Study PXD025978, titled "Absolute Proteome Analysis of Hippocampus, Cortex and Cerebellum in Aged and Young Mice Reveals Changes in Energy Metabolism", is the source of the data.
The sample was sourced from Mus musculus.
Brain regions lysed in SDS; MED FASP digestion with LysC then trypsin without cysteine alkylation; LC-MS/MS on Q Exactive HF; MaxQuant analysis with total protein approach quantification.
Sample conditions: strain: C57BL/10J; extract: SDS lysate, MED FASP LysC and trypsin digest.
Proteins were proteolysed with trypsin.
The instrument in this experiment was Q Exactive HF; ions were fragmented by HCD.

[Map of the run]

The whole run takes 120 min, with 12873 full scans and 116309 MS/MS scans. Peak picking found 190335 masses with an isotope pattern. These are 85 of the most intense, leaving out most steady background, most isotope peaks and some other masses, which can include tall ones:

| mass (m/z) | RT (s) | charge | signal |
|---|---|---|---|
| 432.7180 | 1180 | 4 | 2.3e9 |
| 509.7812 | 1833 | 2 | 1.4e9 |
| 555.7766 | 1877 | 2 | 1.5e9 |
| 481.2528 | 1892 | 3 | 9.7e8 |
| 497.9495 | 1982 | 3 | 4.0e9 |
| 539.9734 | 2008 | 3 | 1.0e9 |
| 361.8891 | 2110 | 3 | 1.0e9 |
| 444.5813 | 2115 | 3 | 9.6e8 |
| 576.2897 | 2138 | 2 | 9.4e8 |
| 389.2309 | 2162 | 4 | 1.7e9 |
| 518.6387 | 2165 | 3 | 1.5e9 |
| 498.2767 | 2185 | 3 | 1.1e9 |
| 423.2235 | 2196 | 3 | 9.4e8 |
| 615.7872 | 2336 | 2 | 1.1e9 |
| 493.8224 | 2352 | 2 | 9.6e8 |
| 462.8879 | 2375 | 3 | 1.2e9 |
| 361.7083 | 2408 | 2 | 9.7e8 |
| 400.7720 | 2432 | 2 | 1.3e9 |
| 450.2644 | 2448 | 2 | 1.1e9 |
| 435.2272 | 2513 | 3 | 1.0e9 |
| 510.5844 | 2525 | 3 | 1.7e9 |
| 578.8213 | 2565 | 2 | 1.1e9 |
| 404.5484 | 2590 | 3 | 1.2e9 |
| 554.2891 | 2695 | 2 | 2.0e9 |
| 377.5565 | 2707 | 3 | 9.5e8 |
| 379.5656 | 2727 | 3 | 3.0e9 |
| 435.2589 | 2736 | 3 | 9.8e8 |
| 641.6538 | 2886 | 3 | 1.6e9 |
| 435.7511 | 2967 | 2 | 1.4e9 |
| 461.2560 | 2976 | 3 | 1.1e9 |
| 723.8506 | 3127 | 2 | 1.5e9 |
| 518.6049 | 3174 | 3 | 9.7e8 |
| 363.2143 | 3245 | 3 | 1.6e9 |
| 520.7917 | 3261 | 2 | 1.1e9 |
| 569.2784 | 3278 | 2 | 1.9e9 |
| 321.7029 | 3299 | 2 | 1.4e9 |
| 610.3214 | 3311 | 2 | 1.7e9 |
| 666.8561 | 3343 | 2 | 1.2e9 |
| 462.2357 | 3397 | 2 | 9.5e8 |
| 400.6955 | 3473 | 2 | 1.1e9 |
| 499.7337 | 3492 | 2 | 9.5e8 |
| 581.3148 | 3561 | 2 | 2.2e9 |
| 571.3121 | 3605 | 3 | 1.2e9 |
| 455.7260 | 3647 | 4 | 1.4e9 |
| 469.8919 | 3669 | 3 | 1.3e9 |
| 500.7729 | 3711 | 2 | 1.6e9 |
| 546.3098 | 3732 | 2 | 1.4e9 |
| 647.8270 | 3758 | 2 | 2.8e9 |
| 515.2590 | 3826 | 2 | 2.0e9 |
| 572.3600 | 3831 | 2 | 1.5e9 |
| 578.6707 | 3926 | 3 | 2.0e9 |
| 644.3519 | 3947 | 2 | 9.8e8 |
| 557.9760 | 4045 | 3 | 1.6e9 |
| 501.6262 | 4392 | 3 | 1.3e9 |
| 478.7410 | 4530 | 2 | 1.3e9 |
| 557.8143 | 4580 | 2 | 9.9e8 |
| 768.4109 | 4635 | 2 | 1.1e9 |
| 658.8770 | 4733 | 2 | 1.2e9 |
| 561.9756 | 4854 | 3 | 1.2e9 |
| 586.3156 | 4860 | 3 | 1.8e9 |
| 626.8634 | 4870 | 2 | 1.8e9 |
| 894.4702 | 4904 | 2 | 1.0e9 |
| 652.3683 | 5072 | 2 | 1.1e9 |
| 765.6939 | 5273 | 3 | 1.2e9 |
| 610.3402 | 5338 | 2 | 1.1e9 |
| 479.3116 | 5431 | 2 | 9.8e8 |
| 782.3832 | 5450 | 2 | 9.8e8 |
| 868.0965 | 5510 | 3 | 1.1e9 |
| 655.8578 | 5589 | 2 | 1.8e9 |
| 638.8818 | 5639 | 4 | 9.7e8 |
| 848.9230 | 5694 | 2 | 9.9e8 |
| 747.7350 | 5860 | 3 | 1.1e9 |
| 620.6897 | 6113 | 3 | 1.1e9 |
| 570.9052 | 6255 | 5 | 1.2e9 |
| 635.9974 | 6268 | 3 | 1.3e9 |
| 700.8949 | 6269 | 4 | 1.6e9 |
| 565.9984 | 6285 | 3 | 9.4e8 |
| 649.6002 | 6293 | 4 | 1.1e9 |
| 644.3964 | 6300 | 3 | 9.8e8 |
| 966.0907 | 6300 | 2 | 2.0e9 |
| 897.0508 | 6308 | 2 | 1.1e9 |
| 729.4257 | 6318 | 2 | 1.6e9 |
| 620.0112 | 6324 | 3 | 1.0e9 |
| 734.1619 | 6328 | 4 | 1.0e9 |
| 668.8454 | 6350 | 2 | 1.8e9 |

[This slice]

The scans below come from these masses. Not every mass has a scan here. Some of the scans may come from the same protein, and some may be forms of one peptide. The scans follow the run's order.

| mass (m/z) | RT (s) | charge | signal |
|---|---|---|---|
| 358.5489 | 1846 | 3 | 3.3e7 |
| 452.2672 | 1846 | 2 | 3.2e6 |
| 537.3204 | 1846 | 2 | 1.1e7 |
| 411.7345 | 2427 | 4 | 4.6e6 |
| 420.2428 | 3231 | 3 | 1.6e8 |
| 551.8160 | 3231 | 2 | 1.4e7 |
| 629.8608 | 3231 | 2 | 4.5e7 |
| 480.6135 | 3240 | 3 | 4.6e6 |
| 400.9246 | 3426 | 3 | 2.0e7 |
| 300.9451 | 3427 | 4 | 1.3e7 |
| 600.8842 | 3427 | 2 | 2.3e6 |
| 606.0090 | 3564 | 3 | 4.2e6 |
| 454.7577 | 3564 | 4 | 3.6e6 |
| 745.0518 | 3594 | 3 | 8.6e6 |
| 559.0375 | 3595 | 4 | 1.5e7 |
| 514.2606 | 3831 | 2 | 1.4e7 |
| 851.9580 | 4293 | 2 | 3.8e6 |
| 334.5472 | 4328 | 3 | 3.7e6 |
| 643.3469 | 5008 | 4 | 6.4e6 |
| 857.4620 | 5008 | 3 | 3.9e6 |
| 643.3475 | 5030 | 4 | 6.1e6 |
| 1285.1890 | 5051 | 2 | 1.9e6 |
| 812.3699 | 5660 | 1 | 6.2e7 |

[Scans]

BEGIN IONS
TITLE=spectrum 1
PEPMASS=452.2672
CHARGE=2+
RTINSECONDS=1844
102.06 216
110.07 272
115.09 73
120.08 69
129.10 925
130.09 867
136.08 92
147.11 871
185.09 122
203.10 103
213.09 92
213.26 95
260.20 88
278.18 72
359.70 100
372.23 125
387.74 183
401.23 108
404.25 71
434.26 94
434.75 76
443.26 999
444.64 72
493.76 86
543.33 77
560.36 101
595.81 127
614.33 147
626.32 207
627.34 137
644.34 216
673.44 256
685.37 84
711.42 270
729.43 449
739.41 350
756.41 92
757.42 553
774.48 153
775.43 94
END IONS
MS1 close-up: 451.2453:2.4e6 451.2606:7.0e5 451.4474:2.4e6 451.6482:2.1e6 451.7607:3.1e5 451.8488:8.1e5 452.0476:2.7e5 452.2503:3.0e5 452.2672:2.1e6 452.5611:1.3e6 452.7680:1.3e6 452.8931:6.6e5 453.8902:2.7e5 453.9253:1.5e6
Likeliest peptide: ETIRSGLK, 0.99
From: D-beta-hydroxybutyrate dehydrogenase, mitochondrial (Bdh1, Q80XN0)
Fragment annotation: 147.11 y1+ +K | 260.20 y2+ +L | 404.25 y4+ +SG | 673.44 y6+ +IR | 774.48 y7+ +T | 387.74 y7++ | 644.34 b6+ | 757.42 b7+ +L | 129.10 y1-H2O+ | 130.09 y1-NH3+ | 543.33 y5-NH3+ | 213.09 b2-H2O+ | 626.32 b6-H2O+ | 739.41 b7-H2O+ | 102.06 a1+ | 203.10 a2+ | 729.43 a7+ | 443.26 p-H2O++

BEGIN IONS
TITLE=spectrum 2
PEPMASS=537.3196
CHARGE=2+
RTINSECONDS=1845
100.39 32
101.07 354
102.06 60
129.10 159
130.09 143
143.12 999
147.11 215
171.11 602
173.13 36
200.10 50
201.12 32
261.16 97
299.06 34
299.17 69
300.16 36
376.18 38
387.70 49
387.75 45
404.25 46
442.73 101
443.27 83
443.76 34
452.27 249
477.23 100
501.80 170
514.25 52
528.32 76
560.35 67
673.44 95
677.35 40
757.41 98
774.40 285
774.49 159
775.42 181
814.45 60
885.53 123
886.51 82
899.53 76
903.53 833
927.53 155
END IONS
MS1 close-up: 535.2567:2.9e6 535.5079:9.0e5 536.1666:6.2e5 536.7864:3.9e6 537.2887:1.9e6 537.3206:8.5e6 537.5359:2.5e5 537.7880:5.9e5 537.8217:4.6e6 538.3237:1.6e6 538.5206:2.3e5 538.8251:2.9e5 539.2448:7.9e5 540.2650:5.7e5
Compared with scan 1, this peptide measures about 170.10 Da heavier. The two peak together, so the shorter may have broken off the longer in the ion source. Recurring here: that scan's y1+, y4+, y6+, y7+ and y7++. Moved by the same mass: that scan's b6+ to 814.45 (b8+ here), b7+ to 927.53 (b9+ here).
Likeliest peptide: AVETIRSGLK, 0.99
From: D-beta-hydroxybutyrate dehydrogenase, mitochondrial (Bdh1, Q80XN0)
Fragment annotation: 147.11 y1+ +K | 404.25 y4+ +SGL | 560.35 y5+ +R | 673.44 y6+ +I | 774.49 y7+ +T | 387.75 y7++ | 903.53 y8+ +E | 452.27 y8++ | 501.80 y9++ +V | 171.11 b2+ +AV | 300.16 b3+ +E | 814.45 b8+ | 927.53 b9+ +L | 129.10 y1-H2O+ | 130.09 y1-NH3+ | 885.53 y8-H2O+ | 886.51 y8-NH3+ | 143.12 a2+ | 899.53 a9+ | 528.32 p-H2O++ | 102.06 imm E

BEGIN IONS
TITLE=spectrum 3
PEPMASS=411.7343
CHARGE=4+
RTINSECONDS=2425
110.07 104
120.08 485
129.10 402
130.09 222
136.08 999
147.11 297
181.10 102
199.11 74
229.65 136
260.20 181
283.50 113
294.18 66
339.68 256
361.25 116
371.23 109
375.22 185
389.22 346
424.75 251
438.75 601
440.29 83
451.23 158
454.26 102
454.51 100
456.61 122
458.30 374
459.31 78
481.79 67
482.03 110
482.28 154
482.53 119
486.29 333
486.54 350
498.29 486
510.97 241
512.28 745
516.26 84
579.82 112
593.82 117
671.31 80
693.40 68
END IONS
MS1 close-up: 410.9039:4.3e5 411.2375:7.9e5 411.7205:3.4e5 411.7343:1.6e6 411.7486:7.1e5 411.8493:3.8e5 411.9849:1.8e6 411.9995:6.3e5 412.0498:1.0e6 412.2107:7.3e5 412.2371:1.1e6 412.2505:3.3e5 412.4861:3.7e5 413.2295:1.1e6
Likeliest peptide: NRGGRHVVFYPTLK, 0.99
From: Chitinase domain-containing protein 1 (Chid1, Q922Q9)
Fragment annotation: 147.11 y1+ +K | 260.20 y2+ +L | 361.25 y3+ +T | 458.30 y4+ +P | 229.65 y4++ | 339.68 b6++ | 389.22 b7++ +V | 438.75 b8++ +V | 512.28 b9++ +F | 593.82 b10++ +Y | 129.10 y1-H2O+ | 130.09 y1-NH3+ | 181.10 internal-PT-H2O | 199.11 internal-PT | 110.07 imm H | 120.08 imm F | 136.08 imm Y

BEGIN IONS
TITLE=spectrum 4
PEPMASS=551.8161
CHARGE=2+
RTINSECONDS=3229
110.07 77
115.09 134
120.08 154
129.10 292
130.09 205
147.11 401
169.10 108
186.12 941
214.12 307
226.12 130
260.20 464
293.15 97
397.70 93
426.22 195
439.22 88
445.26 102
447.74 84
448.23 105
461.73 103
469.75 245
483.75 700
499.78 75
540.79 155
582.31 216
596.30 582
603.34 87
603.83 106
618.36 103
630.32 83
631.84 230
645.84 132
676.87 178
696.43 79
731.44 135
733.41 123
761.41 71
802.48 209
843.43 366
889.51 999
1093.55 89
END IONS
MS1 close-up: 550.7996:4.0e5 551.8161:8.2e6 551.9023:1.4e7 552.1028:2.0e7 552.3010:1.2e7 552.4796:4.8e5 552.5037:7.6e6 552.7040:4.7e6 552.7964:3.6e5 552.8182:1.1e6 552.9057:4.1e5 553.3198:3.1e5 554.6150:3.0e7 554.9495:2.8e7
Likeliest peptide: NVSALSRDIK, 0.99
From: V-type proton ATPase catalytic subunit A (Atp6v1a, P50516)
Fragment annotation: 147.11 y1+ +K | 260.20 y2+ +I | 618.36 y5+ +SRD | 731.44 y6+ +L | 802.48 y7+ +A | 889.51 y8+ +S | 445.26 y8++ | 214.12 b2+ +NV | 843.43 b8+ | 129.10 y1-H2O+ | 130.09 y1-NH3+ | 186.12 a2+

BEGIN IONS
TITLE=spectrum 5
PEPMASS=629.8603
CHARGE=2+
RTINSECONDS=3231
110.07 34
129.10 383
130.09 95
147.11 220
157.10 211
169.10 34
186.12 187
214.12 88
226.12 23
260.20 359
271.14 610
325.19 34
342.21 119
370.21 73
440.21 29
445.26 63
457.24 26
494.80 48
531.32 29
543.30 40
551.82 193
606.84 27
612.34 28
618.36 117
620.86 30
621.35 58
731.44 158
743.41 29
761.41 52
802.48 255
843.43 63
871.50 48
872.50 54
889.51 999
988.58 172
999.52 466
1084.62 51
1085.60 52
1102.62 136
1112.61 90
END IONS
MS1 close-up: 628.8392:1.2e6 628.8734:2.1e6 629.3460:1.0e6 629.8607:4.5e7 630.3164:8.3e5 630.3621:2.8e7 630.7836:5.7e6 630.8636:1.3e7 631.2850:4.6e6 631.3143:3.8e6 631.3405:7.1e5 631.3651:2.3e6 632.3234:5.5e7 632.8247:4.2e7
Against scan 4, this peptide measures about 156.09 Da heavier. The two peak together, so the shorter may have broken off the longer in the ion source. Shared peaks include that scan's y1+, y2+, y5+, y6+, y7+, y8+ and y8++. Shifted by that mass: scan 4's b2+ to 370.21 (b4+ here), b8+ to 999.52 (b10+ here).
Likeliest peptide: GVNVSALSRDIK, 0.99
From: V-type proton ATPase catalytic subunit A (Atp6v1a, P50516)
Fragment annotation: 147.11 y1+ +K | 260.20 y2+ +I | 531.32 y4+ +RD | 618.36 y5+ +S | 731.44 y6+ +L | 802.48 y7+ +A | 889.51 y8+ +S | 445.26 y8++ | 988.58 y9+ +V | 494.80 y9++ | 1102.62 y10+ +N | 551.82 y10++ | 157.10 b2+ +GV | 271.14 b3+ +N | 370.21 b4+ +V | 457.24 b5+ +S | 999.52 b10+ | 1112.61 b11+ +I | 130.09 y1-NH3+ | 871.50 y8-H2O+ | 1084.62 y10-H2O+ | 1085.60 y10-NH3+ | 543.30 y10-NH3++ | 440.21 b5-NH3+ | 129.10 a2+ | 342.21 a4+ | 620.86 p-H2O++ | 621.35 p-NH3++ | 186.12 internal-VN-CO | 214.12 internal-VN

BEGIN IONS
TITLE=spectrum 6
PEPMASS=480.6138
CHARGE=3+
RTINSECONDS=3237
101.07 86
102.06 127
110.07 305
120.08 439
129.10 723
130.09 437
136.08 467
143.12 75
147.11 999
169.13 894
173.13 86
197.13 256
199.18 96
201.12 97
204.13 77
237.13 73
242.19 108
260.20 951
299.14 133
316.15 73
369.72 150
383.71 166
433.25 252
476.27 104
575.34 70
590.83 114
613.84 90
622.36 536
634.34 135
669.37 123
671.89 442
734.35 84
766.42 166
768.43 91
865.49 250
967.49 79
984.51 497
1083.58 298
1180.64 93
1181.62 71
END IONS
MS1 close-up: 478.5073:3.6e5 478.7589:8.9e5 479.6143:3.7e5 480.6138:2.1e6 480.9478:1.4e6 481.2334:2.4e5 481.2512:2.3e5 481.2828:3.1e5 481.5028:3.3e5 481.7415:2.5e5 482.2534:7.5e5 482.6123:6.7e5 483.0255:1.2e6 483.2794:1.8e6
Likeliest peptide: PVQDRGLVVTDIK, 0.99
From: Chitinase domain-containing protein 1 (Chid1, Q922Q9)
Fragment annotation: 147.11 y1+ +K | 260.20 y2+ +I | 476.27 y4+ +TD | 575.34 y5+ +V | 622.36 y11++ | 671.89 y12++ +V | 197.13 b2+ +PV | 766.42 b7+ | 383.71 b7++ | 865.49 b8+ +V | 433.25 b8++ | 1180.64 b11+ +VTD | 129.10 y1-H2O+ | 130.09 y1-NH3+ | 242.19 y2-H2O+ | 613.84 y11-NH3++ | 169.13 a2+ | 173.13 internal-VT-CO | 201.12 internal-VT | 316.15 internal-VTD | 101.07 imm Q

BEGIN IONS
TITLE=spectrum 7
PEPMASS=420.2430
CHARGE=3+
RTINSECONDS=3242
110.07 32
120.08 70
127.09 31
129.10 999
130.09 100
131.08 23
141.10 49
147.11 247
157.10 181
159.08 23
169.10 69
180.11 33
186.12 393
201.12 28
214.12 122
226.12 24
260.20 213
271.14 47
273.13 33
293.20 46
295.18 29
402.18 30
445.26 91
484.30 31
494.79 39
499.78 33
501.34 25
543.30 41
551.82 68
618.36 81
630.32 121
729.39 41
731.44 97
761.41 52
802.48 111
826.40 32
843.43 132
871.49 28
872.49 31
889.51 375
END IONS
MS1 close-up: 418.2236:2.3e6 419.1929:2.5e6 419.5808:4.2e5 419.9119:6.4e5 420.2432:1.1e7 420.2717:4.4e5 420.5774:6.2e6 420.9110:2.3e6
Same neutral mass as scan 5, at another charge and at about the same time. Shared peaks include that scan's y2+, y5+, y6+, y7+, y8+, y8++, y9++ and y10++.
Likeliest peptide: GVNVSALSRDIK, 0.99
From: V-type proton ATPase catalytic subunit A (Atp6v1a, P50516)
Fragment annotation: 147.11 y1+ +K | 260.20 y2+ +I | 618.36 y5+ +SRD | 731.44 y6+ +L | 802.48 y7+ +A | 889.51 y8+ +S | 445.26 y8++ | 494.79 y9++ +V | 551.82 y10++ +N | 157.10 b2+ +GV | 271.14 b3+ +N | 130.09 y1-NH3+ | 871.49 y8-H2O+ | 872.49 y8-NH3+ | 129.10 a2+ | 131.08 internal-SA-CO | 159.08 internal-SA | 186.12 internal-VN-CO | 201.12 internal-LS | 214.12 internal-VN

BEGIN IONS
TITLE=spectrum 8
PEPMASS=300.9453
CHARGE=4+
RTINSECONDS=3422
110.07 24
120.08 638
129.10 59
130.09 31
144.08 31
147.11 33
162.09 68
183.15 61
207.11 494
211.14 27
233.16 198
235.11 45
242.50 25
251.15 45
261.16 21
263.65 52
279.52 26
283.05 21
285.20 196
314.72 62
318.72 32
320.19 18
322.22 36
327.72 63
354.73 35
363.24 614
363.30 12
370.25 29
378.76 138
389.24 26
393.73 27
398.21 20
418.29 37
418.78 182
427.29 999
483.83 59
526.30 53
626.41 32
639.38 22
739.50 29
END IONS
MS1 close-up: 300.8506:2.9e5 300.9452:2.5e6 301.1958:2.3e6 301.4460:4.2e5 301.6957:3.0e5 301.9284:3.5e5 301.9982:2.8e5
Likeliest peptide: SFLPLLRRAK, 0.99
From: D-beta-hydroxybutyrate dehydrogenase, mitochondrial (Bdh1, Q80XN0)
Fragment annotation: 147.11 y1+ +K | 322.22 y5++ | 378.76 y6++ +L | 427.29 y7++ +P | 285.20 y7+++ | 483.83 y8++ +L | 235.11 b2+ +SF | 129.10 y1-H2O+ | 130.09 y1-NH3+ | 626.41 y5-NH3+ | 739.50 y6-NH3+ | 370.25 y6-NH3++ | 418.78 y7-NH3++ | 207.11 a2+ | 320.19 a3+ | 183.15 internal-LP-CO | 211.14 internal-LP | 233.16 internal-FL-CO | 261.16 internal-FL | 120.08 imm F

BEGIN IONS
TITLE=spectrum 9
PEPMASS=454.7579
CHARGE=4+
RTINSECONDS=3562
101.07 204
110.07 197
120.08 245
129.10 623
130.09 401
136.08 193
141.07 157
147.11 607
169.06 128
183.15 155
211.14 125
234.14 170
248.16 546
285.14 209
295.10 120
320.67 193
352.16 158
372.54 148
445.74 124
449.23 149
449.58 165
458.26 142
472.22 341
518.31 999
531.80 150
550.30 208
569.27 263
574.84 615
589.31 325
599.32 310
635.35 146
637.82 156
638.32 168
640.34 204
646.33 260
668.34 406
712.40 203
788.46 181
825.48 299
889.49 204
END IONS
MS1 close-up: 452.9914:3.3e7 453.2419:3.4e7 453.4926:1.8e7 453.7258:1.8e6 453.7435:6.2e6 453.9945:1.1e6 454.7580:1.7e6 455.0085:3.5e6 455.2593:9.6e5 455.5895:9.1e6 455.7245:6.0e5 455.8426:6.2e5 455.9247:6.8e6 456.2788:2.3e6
Likeliest peptide: DAREPVIGARYVQTLK, 0.90
From: Chitinase domain-containing protein 1 (Chid1, Q922Q9)
Fragment annotation: 147.11 y1+ +K | 518.31 y9++ | 574.84 y10++ +I | 472.22 b4+ | 569.27 b5+ +P | 285.14 b5++ | 668.34 b6+ +V | 129.10 y1-H2O+ | 130.09 y1-NH3+ | 169.06 b2-H2O+ | 640.34 a6+ | 101.07 imm Q | 136.08 imm Y

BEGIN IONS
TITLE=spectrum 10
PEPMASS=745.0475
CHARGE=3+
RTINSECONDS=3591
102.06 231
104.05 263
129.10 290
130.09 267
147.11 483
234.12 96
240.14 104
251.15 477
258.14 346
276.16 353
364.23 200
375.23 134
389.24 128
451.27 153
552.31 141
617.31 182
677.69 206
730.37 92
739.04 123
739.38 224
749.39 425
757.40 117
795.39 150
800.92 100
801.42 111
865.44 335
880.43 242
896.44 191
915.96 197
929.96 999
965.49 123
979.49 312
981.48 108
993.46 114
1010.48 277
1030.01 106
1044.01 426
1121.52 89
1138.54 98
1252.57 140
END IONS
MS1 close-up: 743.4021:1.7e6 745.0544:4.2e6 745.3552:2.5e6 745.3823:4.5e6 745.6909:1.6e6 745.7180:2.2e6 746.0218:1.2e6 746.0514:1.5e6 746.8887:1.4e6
Likeliest peptide: SDRLRTIQLNVCNSEEVEK, 0.90
From: D-beta-hydroxybutyrate dehydrogenase, mitochondrial (Bdh1, Q80XN0)
Fragment annotation: 147.11 y1+ +K | 276.16 y2+ +E | 375.23 y3+ +V | 677.69 y17+++ | 757.40 b13++ | 800.92 b14++ +S | 865.44 b15++ +E | 929.96 b16++ +E | 979.49 b17++ +V | 1044.01 b18++ +E | 129.10 y1-H2O+ | 130.09 y1-NH3+ | 258.14 y2-H2O+ | 739.04 p-H2O+++ | 739.38 p-NH3+++ | 102.06 imm E | 801.42 b14++ isotope
Probable co-eluting peptide: LHISPSNMTNQNTNEYLEK [z=3] - 251.15 b2+ | 364.23 b3+ | 389.24 y3+ | 451.27 b4+ | 552.31 y4+ | 749.39 b7+ | 795.39 y6+ | 880.43 b8+ | 896.44 y7+ | 981.48 b9+ | 1010.48 y8+ | 1138.54 y9+ | 1252.57 y10+

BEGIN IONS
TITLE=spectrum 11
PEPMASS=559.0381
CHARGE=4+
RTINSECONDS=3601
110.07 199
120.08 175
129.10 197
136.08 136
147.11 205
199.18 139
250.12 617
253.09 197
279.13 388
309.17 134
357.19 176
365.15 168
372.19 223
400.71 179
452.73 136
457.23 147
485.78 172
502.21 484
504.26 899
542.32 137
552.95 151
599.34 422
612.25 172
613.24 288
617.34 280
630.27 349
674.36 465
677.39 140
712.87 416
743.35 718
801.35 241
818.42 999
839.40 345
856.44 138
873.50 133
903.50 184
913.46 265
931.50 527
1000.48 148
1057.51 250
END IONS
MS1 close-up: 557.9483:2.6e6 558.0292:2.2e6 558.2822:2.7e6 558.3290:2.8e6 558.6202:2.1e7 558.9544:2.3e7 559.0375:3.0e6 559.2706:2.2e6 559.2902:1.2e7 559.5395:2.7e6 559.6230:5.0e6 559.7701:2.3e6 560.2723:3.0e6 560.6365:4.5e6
Likeliest peptide: SDRLRTIQLNVCNSEEVEK, 0.90
From: D-beta-hydroxybutyrate dehydrogenase, mitochondrial (Bdh1, Q80XN0)
Fragment annotation: 147.11 y1+ +K | 485.78 b8++ | 599.34 b10++ +LN | 129.10 y1-H2O+ | 856.44 b15-H2O++

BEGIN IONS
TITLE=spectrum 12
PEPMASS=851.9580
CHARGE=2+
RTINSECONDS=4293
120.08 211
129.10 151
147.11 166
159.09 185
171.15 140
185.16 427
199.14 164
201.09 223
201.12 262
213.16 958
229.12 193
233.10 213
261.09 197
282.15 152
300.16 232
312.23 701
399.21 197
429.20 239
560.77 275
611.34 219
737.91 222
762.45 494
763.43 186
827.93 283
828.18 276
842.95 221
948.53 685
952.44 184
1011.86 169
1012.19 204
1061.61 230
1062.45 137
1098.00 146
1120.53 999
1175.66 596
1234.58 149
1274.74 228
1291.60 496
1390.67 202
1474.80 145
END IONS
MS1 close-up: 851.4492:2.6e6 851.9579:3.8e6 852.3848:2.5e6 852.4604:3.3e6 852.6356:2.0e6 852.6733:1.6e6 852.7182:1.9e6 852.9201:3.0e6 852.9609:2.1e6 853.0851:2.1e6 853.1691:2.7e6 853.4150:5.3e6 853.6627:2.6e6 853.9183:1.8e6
Likeliest peptide: EVAEVNLWGTVRTTK, 0.99
From: D-beta-hydroxybutyrate dehydrogenase, mitochondrial (Bdh1, Q80XN0)
Fragment annotation: 147.11 y1+ +K | 762.45 y7+ | 948.53 y8+ +W | 1061.61 y9+ +L | 1175.66 y10+ +N | 1474.80 y13+ +AEV | 737.91 y13++ | 229.12 b2+ +EV | 300.16 b3+ +A | 429.20 b4+ +E | 129.10 y1-H2O+ | 282.15 b3-H2O+ | 201.12 a2+ | 842.95 p-H2O++ | 159.09 imm W

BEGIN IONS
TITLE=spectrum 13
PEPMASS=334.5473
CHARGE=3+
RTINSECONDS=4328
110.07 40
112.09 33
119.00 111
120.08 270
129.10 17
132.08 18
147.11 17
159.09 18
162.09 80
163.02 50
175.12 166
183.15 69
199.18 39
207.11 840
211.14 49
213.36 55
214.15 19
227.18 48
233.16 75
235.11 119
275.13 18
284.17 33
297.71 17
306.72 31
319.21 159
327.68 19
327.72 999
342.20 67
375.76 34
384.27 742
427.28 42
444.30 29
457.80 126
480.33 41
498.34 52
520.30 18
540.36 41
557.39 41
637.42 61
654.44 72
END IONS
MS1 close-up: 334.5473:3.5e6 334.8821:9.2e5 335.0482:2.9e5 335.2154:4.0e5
Compared with scan 8, this peptide measures about 199.13 Da lighter. Recurring here: scan 8's b2+. Shifted by that mass, divided by the ion's charge: scan 8's y7++ to 327.72 (y5++ here), y8++ to 384.27 (y6++ here).
Likeliest peptide: SFLPLLRR, 0.99
From: D-beta-hydroxybutyrate dehydrogenase, mitochondrial (Bdh1, Q80XN0)
Fragment annotation: 175.12 y1+ +R | 444.30 y3+ +LR | 557.39 y4+ +L | 654.44 y5+ +P | 327.72 y5++ | 384.27 y6++ +L | 457.80 y7++ +F | 235.11 b2+ +SF | 427.28 y3-NH3+ | 540.36 y4-NH3+ | 637.42 y5-NH3+ | 319.21 y5-NH3++ | 207.11 a2+ | 183.15 internal-LP-CO | 199.18 internal-LL-CO | 211.14 internal-LP | 227.18 internal-LL | 480.33 internal-PLLR | 112.09 imm R-NH3 | 120.08 imm F

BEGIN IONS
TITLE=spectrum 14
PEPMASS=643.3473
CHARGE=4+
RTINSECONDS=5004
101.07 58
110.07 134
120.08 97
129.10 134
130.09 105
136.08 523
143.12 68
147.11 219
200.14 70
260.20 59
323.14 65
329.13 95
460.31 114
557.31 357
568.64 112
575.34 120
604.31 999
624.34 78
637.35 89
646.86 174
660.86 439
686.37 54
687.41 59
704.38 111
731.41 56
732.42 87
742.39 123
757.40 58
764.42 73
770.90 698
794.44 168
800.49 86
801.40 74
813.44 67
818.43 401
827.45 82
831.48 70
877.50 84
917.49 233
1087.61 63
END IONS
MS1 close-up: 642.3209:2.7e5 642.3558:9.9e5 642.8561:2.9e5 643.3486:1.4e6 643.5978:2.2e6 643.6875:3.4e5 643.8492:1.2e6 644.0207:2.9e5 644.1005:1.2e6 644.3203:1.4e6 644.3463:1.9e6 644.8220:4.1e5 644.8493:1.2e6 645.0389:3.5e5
Likeliest peptide: NLRVGSHITGGDIYGIVNEN[+0.9840]SLIK, 0.98
From: V-type proton ATPase catalytic subunit A (Atp6v1a, P50516)
Fragment annotation: 147.11 y1+ +K | 260.20 y2+ +I | 460.31 y4+ +SL | 575.34 y5+ +N[+0.9840] | 704.38 y6+ +E | 818.43 y7+ +N | 917.49 y8+ +V | 1087.61 y10+ +GI | 764.42 b7+ | 877.50 b8+ +I | 604.31 b12++ | 660.86 b13++ +I | 742.39 b14++ +Y | 770.90 b15++ +G | 827.45 b16++ +I | 129.10 y1-H2O+ | 130.09 y1-NH3+ | 686.37 y6-H2O+ | 801.40 y7-NH3+ | 200.14 a2+ | 110.07 imm H | 136.08 imm Y

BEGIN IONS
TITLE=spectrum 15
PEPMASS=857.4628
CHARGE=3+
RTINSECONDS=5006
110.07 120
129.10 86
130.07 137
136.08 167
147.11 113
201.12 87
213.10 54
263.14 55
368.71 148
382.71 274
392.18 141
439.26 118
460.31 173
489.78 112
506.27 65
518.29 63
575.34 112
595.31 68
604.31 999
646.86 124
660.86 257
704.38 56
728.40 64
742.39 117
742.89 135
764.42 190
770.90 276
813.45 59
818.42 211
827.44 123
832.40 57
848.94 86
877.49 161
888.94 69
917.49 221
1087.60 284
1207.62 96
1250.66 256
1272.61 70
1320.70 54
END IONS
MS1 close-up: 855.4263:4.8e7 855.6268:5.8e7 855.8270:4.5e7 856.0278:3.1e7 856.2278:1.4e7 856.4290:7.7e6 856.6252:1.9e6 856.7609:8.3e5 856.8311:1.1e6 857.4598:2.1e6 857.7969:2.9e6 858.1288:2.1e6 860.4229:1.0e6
Same neutral mass as scan 14, in a different charge state and at about the same time. Shared peaks include that scan's b16++, y1+, y4+, y5+, y6+, y7+, y8+ and y10+.
Likeliest peptide: NLRVGSHITGGDIYGIVNEN[+0.9840]SLIK, 0.98
From: V-type proton ATPase catalytic subunit A (Atp6v1a, P50516)
Fragment annotation: 147.11 y1+ +K | 460.31 y4+ +SLI | 575.34 y5+ +N[+0.9840] | 704.38 y6+ +E | 818.42 y7+ +N | 917.49 y8+ +V | 1087.60 y10+ +GI | 1250.66 y11+ +Y | 764.42 b7+ | 382.71 b7++ | 439.26 b8++ +I | 489.78 b9++ +T | 518.29 b10++ +G | 1207.62 b12+ +GD | 604.31 b12++ | 1320.70 b13+ +I | 660.86 b13++ | 742.39 b14++ +Y | 770.90 b15++ +G | 827.44 b16++ +I | 129.10 y1-H2O+ | 595.31 b12-H2O++ | 201.12 internal-SL | 392.18 internal-DIY | 110.07 imm H | 136.08 imm Y | 742.89 b14++ isotope

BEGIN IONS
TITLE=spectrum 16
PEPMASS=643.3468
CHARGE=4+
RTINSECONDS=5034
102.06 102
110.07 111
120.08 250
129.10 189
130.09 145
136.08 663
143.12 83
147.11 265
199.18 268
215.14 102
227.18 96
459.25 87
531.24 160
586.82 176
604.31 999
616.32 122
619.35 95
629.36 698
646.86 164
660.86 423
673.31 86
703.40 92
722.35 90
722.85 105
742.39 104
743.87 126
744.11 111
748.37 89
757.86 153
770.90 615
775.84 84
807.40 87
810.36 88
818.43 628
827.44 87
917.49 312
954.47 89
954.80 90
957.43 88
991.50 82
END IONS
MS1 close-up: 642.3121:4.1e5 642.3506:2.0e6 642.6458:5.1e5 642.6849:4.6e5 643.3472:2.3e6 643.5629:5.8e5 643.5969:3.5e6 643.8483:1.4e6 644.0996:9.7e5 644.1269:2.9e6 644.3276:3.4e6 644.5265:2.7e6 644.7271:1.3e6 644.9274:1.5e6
The same precursor as scan 14. A modification may sit on another residue here, which would move the fragments between the two sites. The peaks in common include that scan's b12++, b13++, b14++, b15++, b16++, y1+, y7+ and y8+.
Likeliest peptide: NLRVGSHITGGDIYGIVN[+0.9840]ENSLIK, 0.80; or NLRVGSHITGGDIYGIVNEN[+0.9840]SLIK, 0.05
Same sequence; the site is what is uncertain.
From: V-type proton ATPase catalytic subunit A (Atp6v1a, P50516)
Fragment annotation, assuming the first: 147.11 y1+ +K | 703.40 y6+ | 818.43 y7+ +N[+0.9840] | 917.49 y8+ +V | 459.25 y8++ | 604.31 b12++ | 660.86 b13++ +I | 742.39 b14++ +Y | 770.90 b15++ +G | 827.44 b16++ +I | 129.10 y1-H2O+ | 130.09 y1-NH3+ | 199.18 internal-LI-CO | 215.14 internal-IT | 227.18 internal-LI | 102.06 imm E | 110.07 imm H | 136.08 imm Y

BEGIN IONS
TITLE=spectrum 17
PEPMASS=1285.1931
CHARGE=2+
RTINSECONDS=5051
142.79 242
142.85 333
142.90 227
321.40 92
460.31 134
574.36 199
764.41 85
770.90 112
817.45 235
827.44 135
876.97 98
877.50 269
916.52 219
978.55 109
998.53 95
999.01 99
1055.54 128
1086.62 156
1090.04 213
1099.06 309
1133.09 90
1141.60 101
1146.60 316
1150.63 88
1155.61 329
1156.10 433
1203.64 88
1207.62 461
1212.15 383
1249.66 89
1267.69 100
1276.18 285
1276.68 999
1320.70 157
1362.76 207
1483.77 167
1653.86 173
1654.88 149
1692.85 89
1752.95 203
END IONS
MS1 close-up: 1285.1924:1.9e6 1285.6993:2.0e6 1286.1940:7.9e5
Compared with scan 14, this peptide measures about 0.99 Da lighter. Recurring here: scan 14's b7+, b8+, b15++, b16++ and y4+. Moved by the same mass: that scan's y5+ to 574.36, y7+ to 817.45, y8+ to 916.52, y10+ to 1086.62.
Likeliest peptide: NLRVGSHITGGDIYGIVNENSLIK, 0.99
From: V-type proton ATPase catalytic subunit A (Atp6v1a, P50516)
Fragment annotation: 460.31 y4+ | 574.36 y5+ +N | 817.45 y7+ +NE | 916.52 y8+ +V | 1086.62 y10+ +GI | 1249.66 y11+ +Y | 1362.76 y12+ +I | 1692.85 y16+ | 764.41 b7+ | 877.50 b8+ +I | 978.55 b9+ +T | 1207.62 b12+ +GGD | 1320.70 b13+ +I | 1483.77 b14+ +Y | 770.90 b15++ +G | 1653.86 b16+ +I | 827.44 b16++ | 1752.95 b17+ +V | 876.97 b17++ | 998.53 b19++ +NE | 1055.54 b20++ +N | 1099.06 b21++ +S | 1155.61 b22++ +L | 1212.15 b23++ +I | 1090.04 b21-H2O++ | 1146.60 b22-H2O++ | 1203.64 b23-NH3++ | 1276.18 p-H2O++ | 1276.68 p-NH3++

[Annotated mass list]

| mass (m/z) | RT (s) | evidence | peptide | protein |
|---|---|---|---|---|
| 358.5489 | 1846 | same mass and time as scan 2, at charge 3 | AVETIRSGLK | Bdh1 |
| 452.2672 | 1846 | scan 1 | ETIRSGLK | Bdh1 |
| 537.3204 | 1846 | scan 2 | AVETIRSGLK | Bdh1 |
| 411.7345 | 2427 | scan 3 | NRGGRHVVFYPTLK | Chid1 |
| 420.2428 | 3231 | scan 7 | GVNVSALSRDIK | Atp6v1a |
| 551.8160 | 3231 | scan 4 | NVSALSRDIK | Atp6v1a |
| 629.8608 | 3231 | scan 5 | GVNVSALSRDIK | Atp6v1a |
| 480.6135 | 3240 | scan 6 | PVQDRGLVVTDIK | Chid1 |
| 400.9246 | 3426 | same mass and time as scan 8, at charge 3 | SFLPLLRRAK | Bdh1 |
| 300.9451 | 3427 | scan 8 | SFLPLLRRAK | Bdh1 |
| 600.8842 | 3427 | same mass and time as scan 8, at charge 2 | SFLPLLRRAK | Bdh1 |
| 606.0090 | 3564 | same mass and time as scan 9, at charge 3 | DAREPVIGARYVQTLK | Chid1 |
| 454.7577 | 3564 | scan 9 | DAREPVIGARYVQTLK | Chid1 |
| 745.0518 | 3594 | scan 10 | SDRLRTIQLNVCNSEEVEK | Bdh1 |
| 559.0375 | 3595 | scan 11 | SDRLRTIQLNVCNSEEVEK | Bdh1 |
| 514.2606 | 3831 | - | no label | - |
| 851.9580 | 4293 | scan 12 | EVAEVNLWGTVRTTK | Bdh1 |
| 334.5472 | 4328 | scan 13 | SFLPLLRR | Bdh1 |
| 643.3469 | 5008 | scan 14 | NLRVGSHITGGDIYGIVNEN[+0.9840]SLIK | Atp6v1a |
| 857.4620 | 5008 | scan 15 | NLRVGSHITGGDIYGIVNEN[+0.9840]SLIK | Atp6v1a |
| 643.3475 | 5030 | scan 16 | NLRVGSHITGGDIYGIVN[+0.9840]ENSLIK (site uncertain) | Atp6v1a |
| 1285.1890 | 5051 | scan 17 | NLRVGSHITGGDIYGIVNENSLIK | Atp6v1a |
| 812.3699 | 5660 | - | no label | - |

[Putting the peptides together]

- Scans 1, 2, 8, 10, 11, 12 and 13: 6 peptides of D-beta-hydroxybutyrate dehydrogenase, mitochondrial (Bdh1, Q80XN0). These scans cover residues 104-132 and 163-187 of its 343 residues.
- Scans 3, 6 and 9: 3 peptides of Chitinase domain-containing protein 1 (Chid1, Q922Q9). These scans cover residues 44-56, 311-326 and 348-361 of its 393 residues.
- Scans 4, 5, 7, 14, 15, 16 and 17: 3 peptides of V-type proton ATPase catalytic subunit A (Atp6v1a, P50516). These scans cover residues 121-132 and 140-163 of its 617 residues.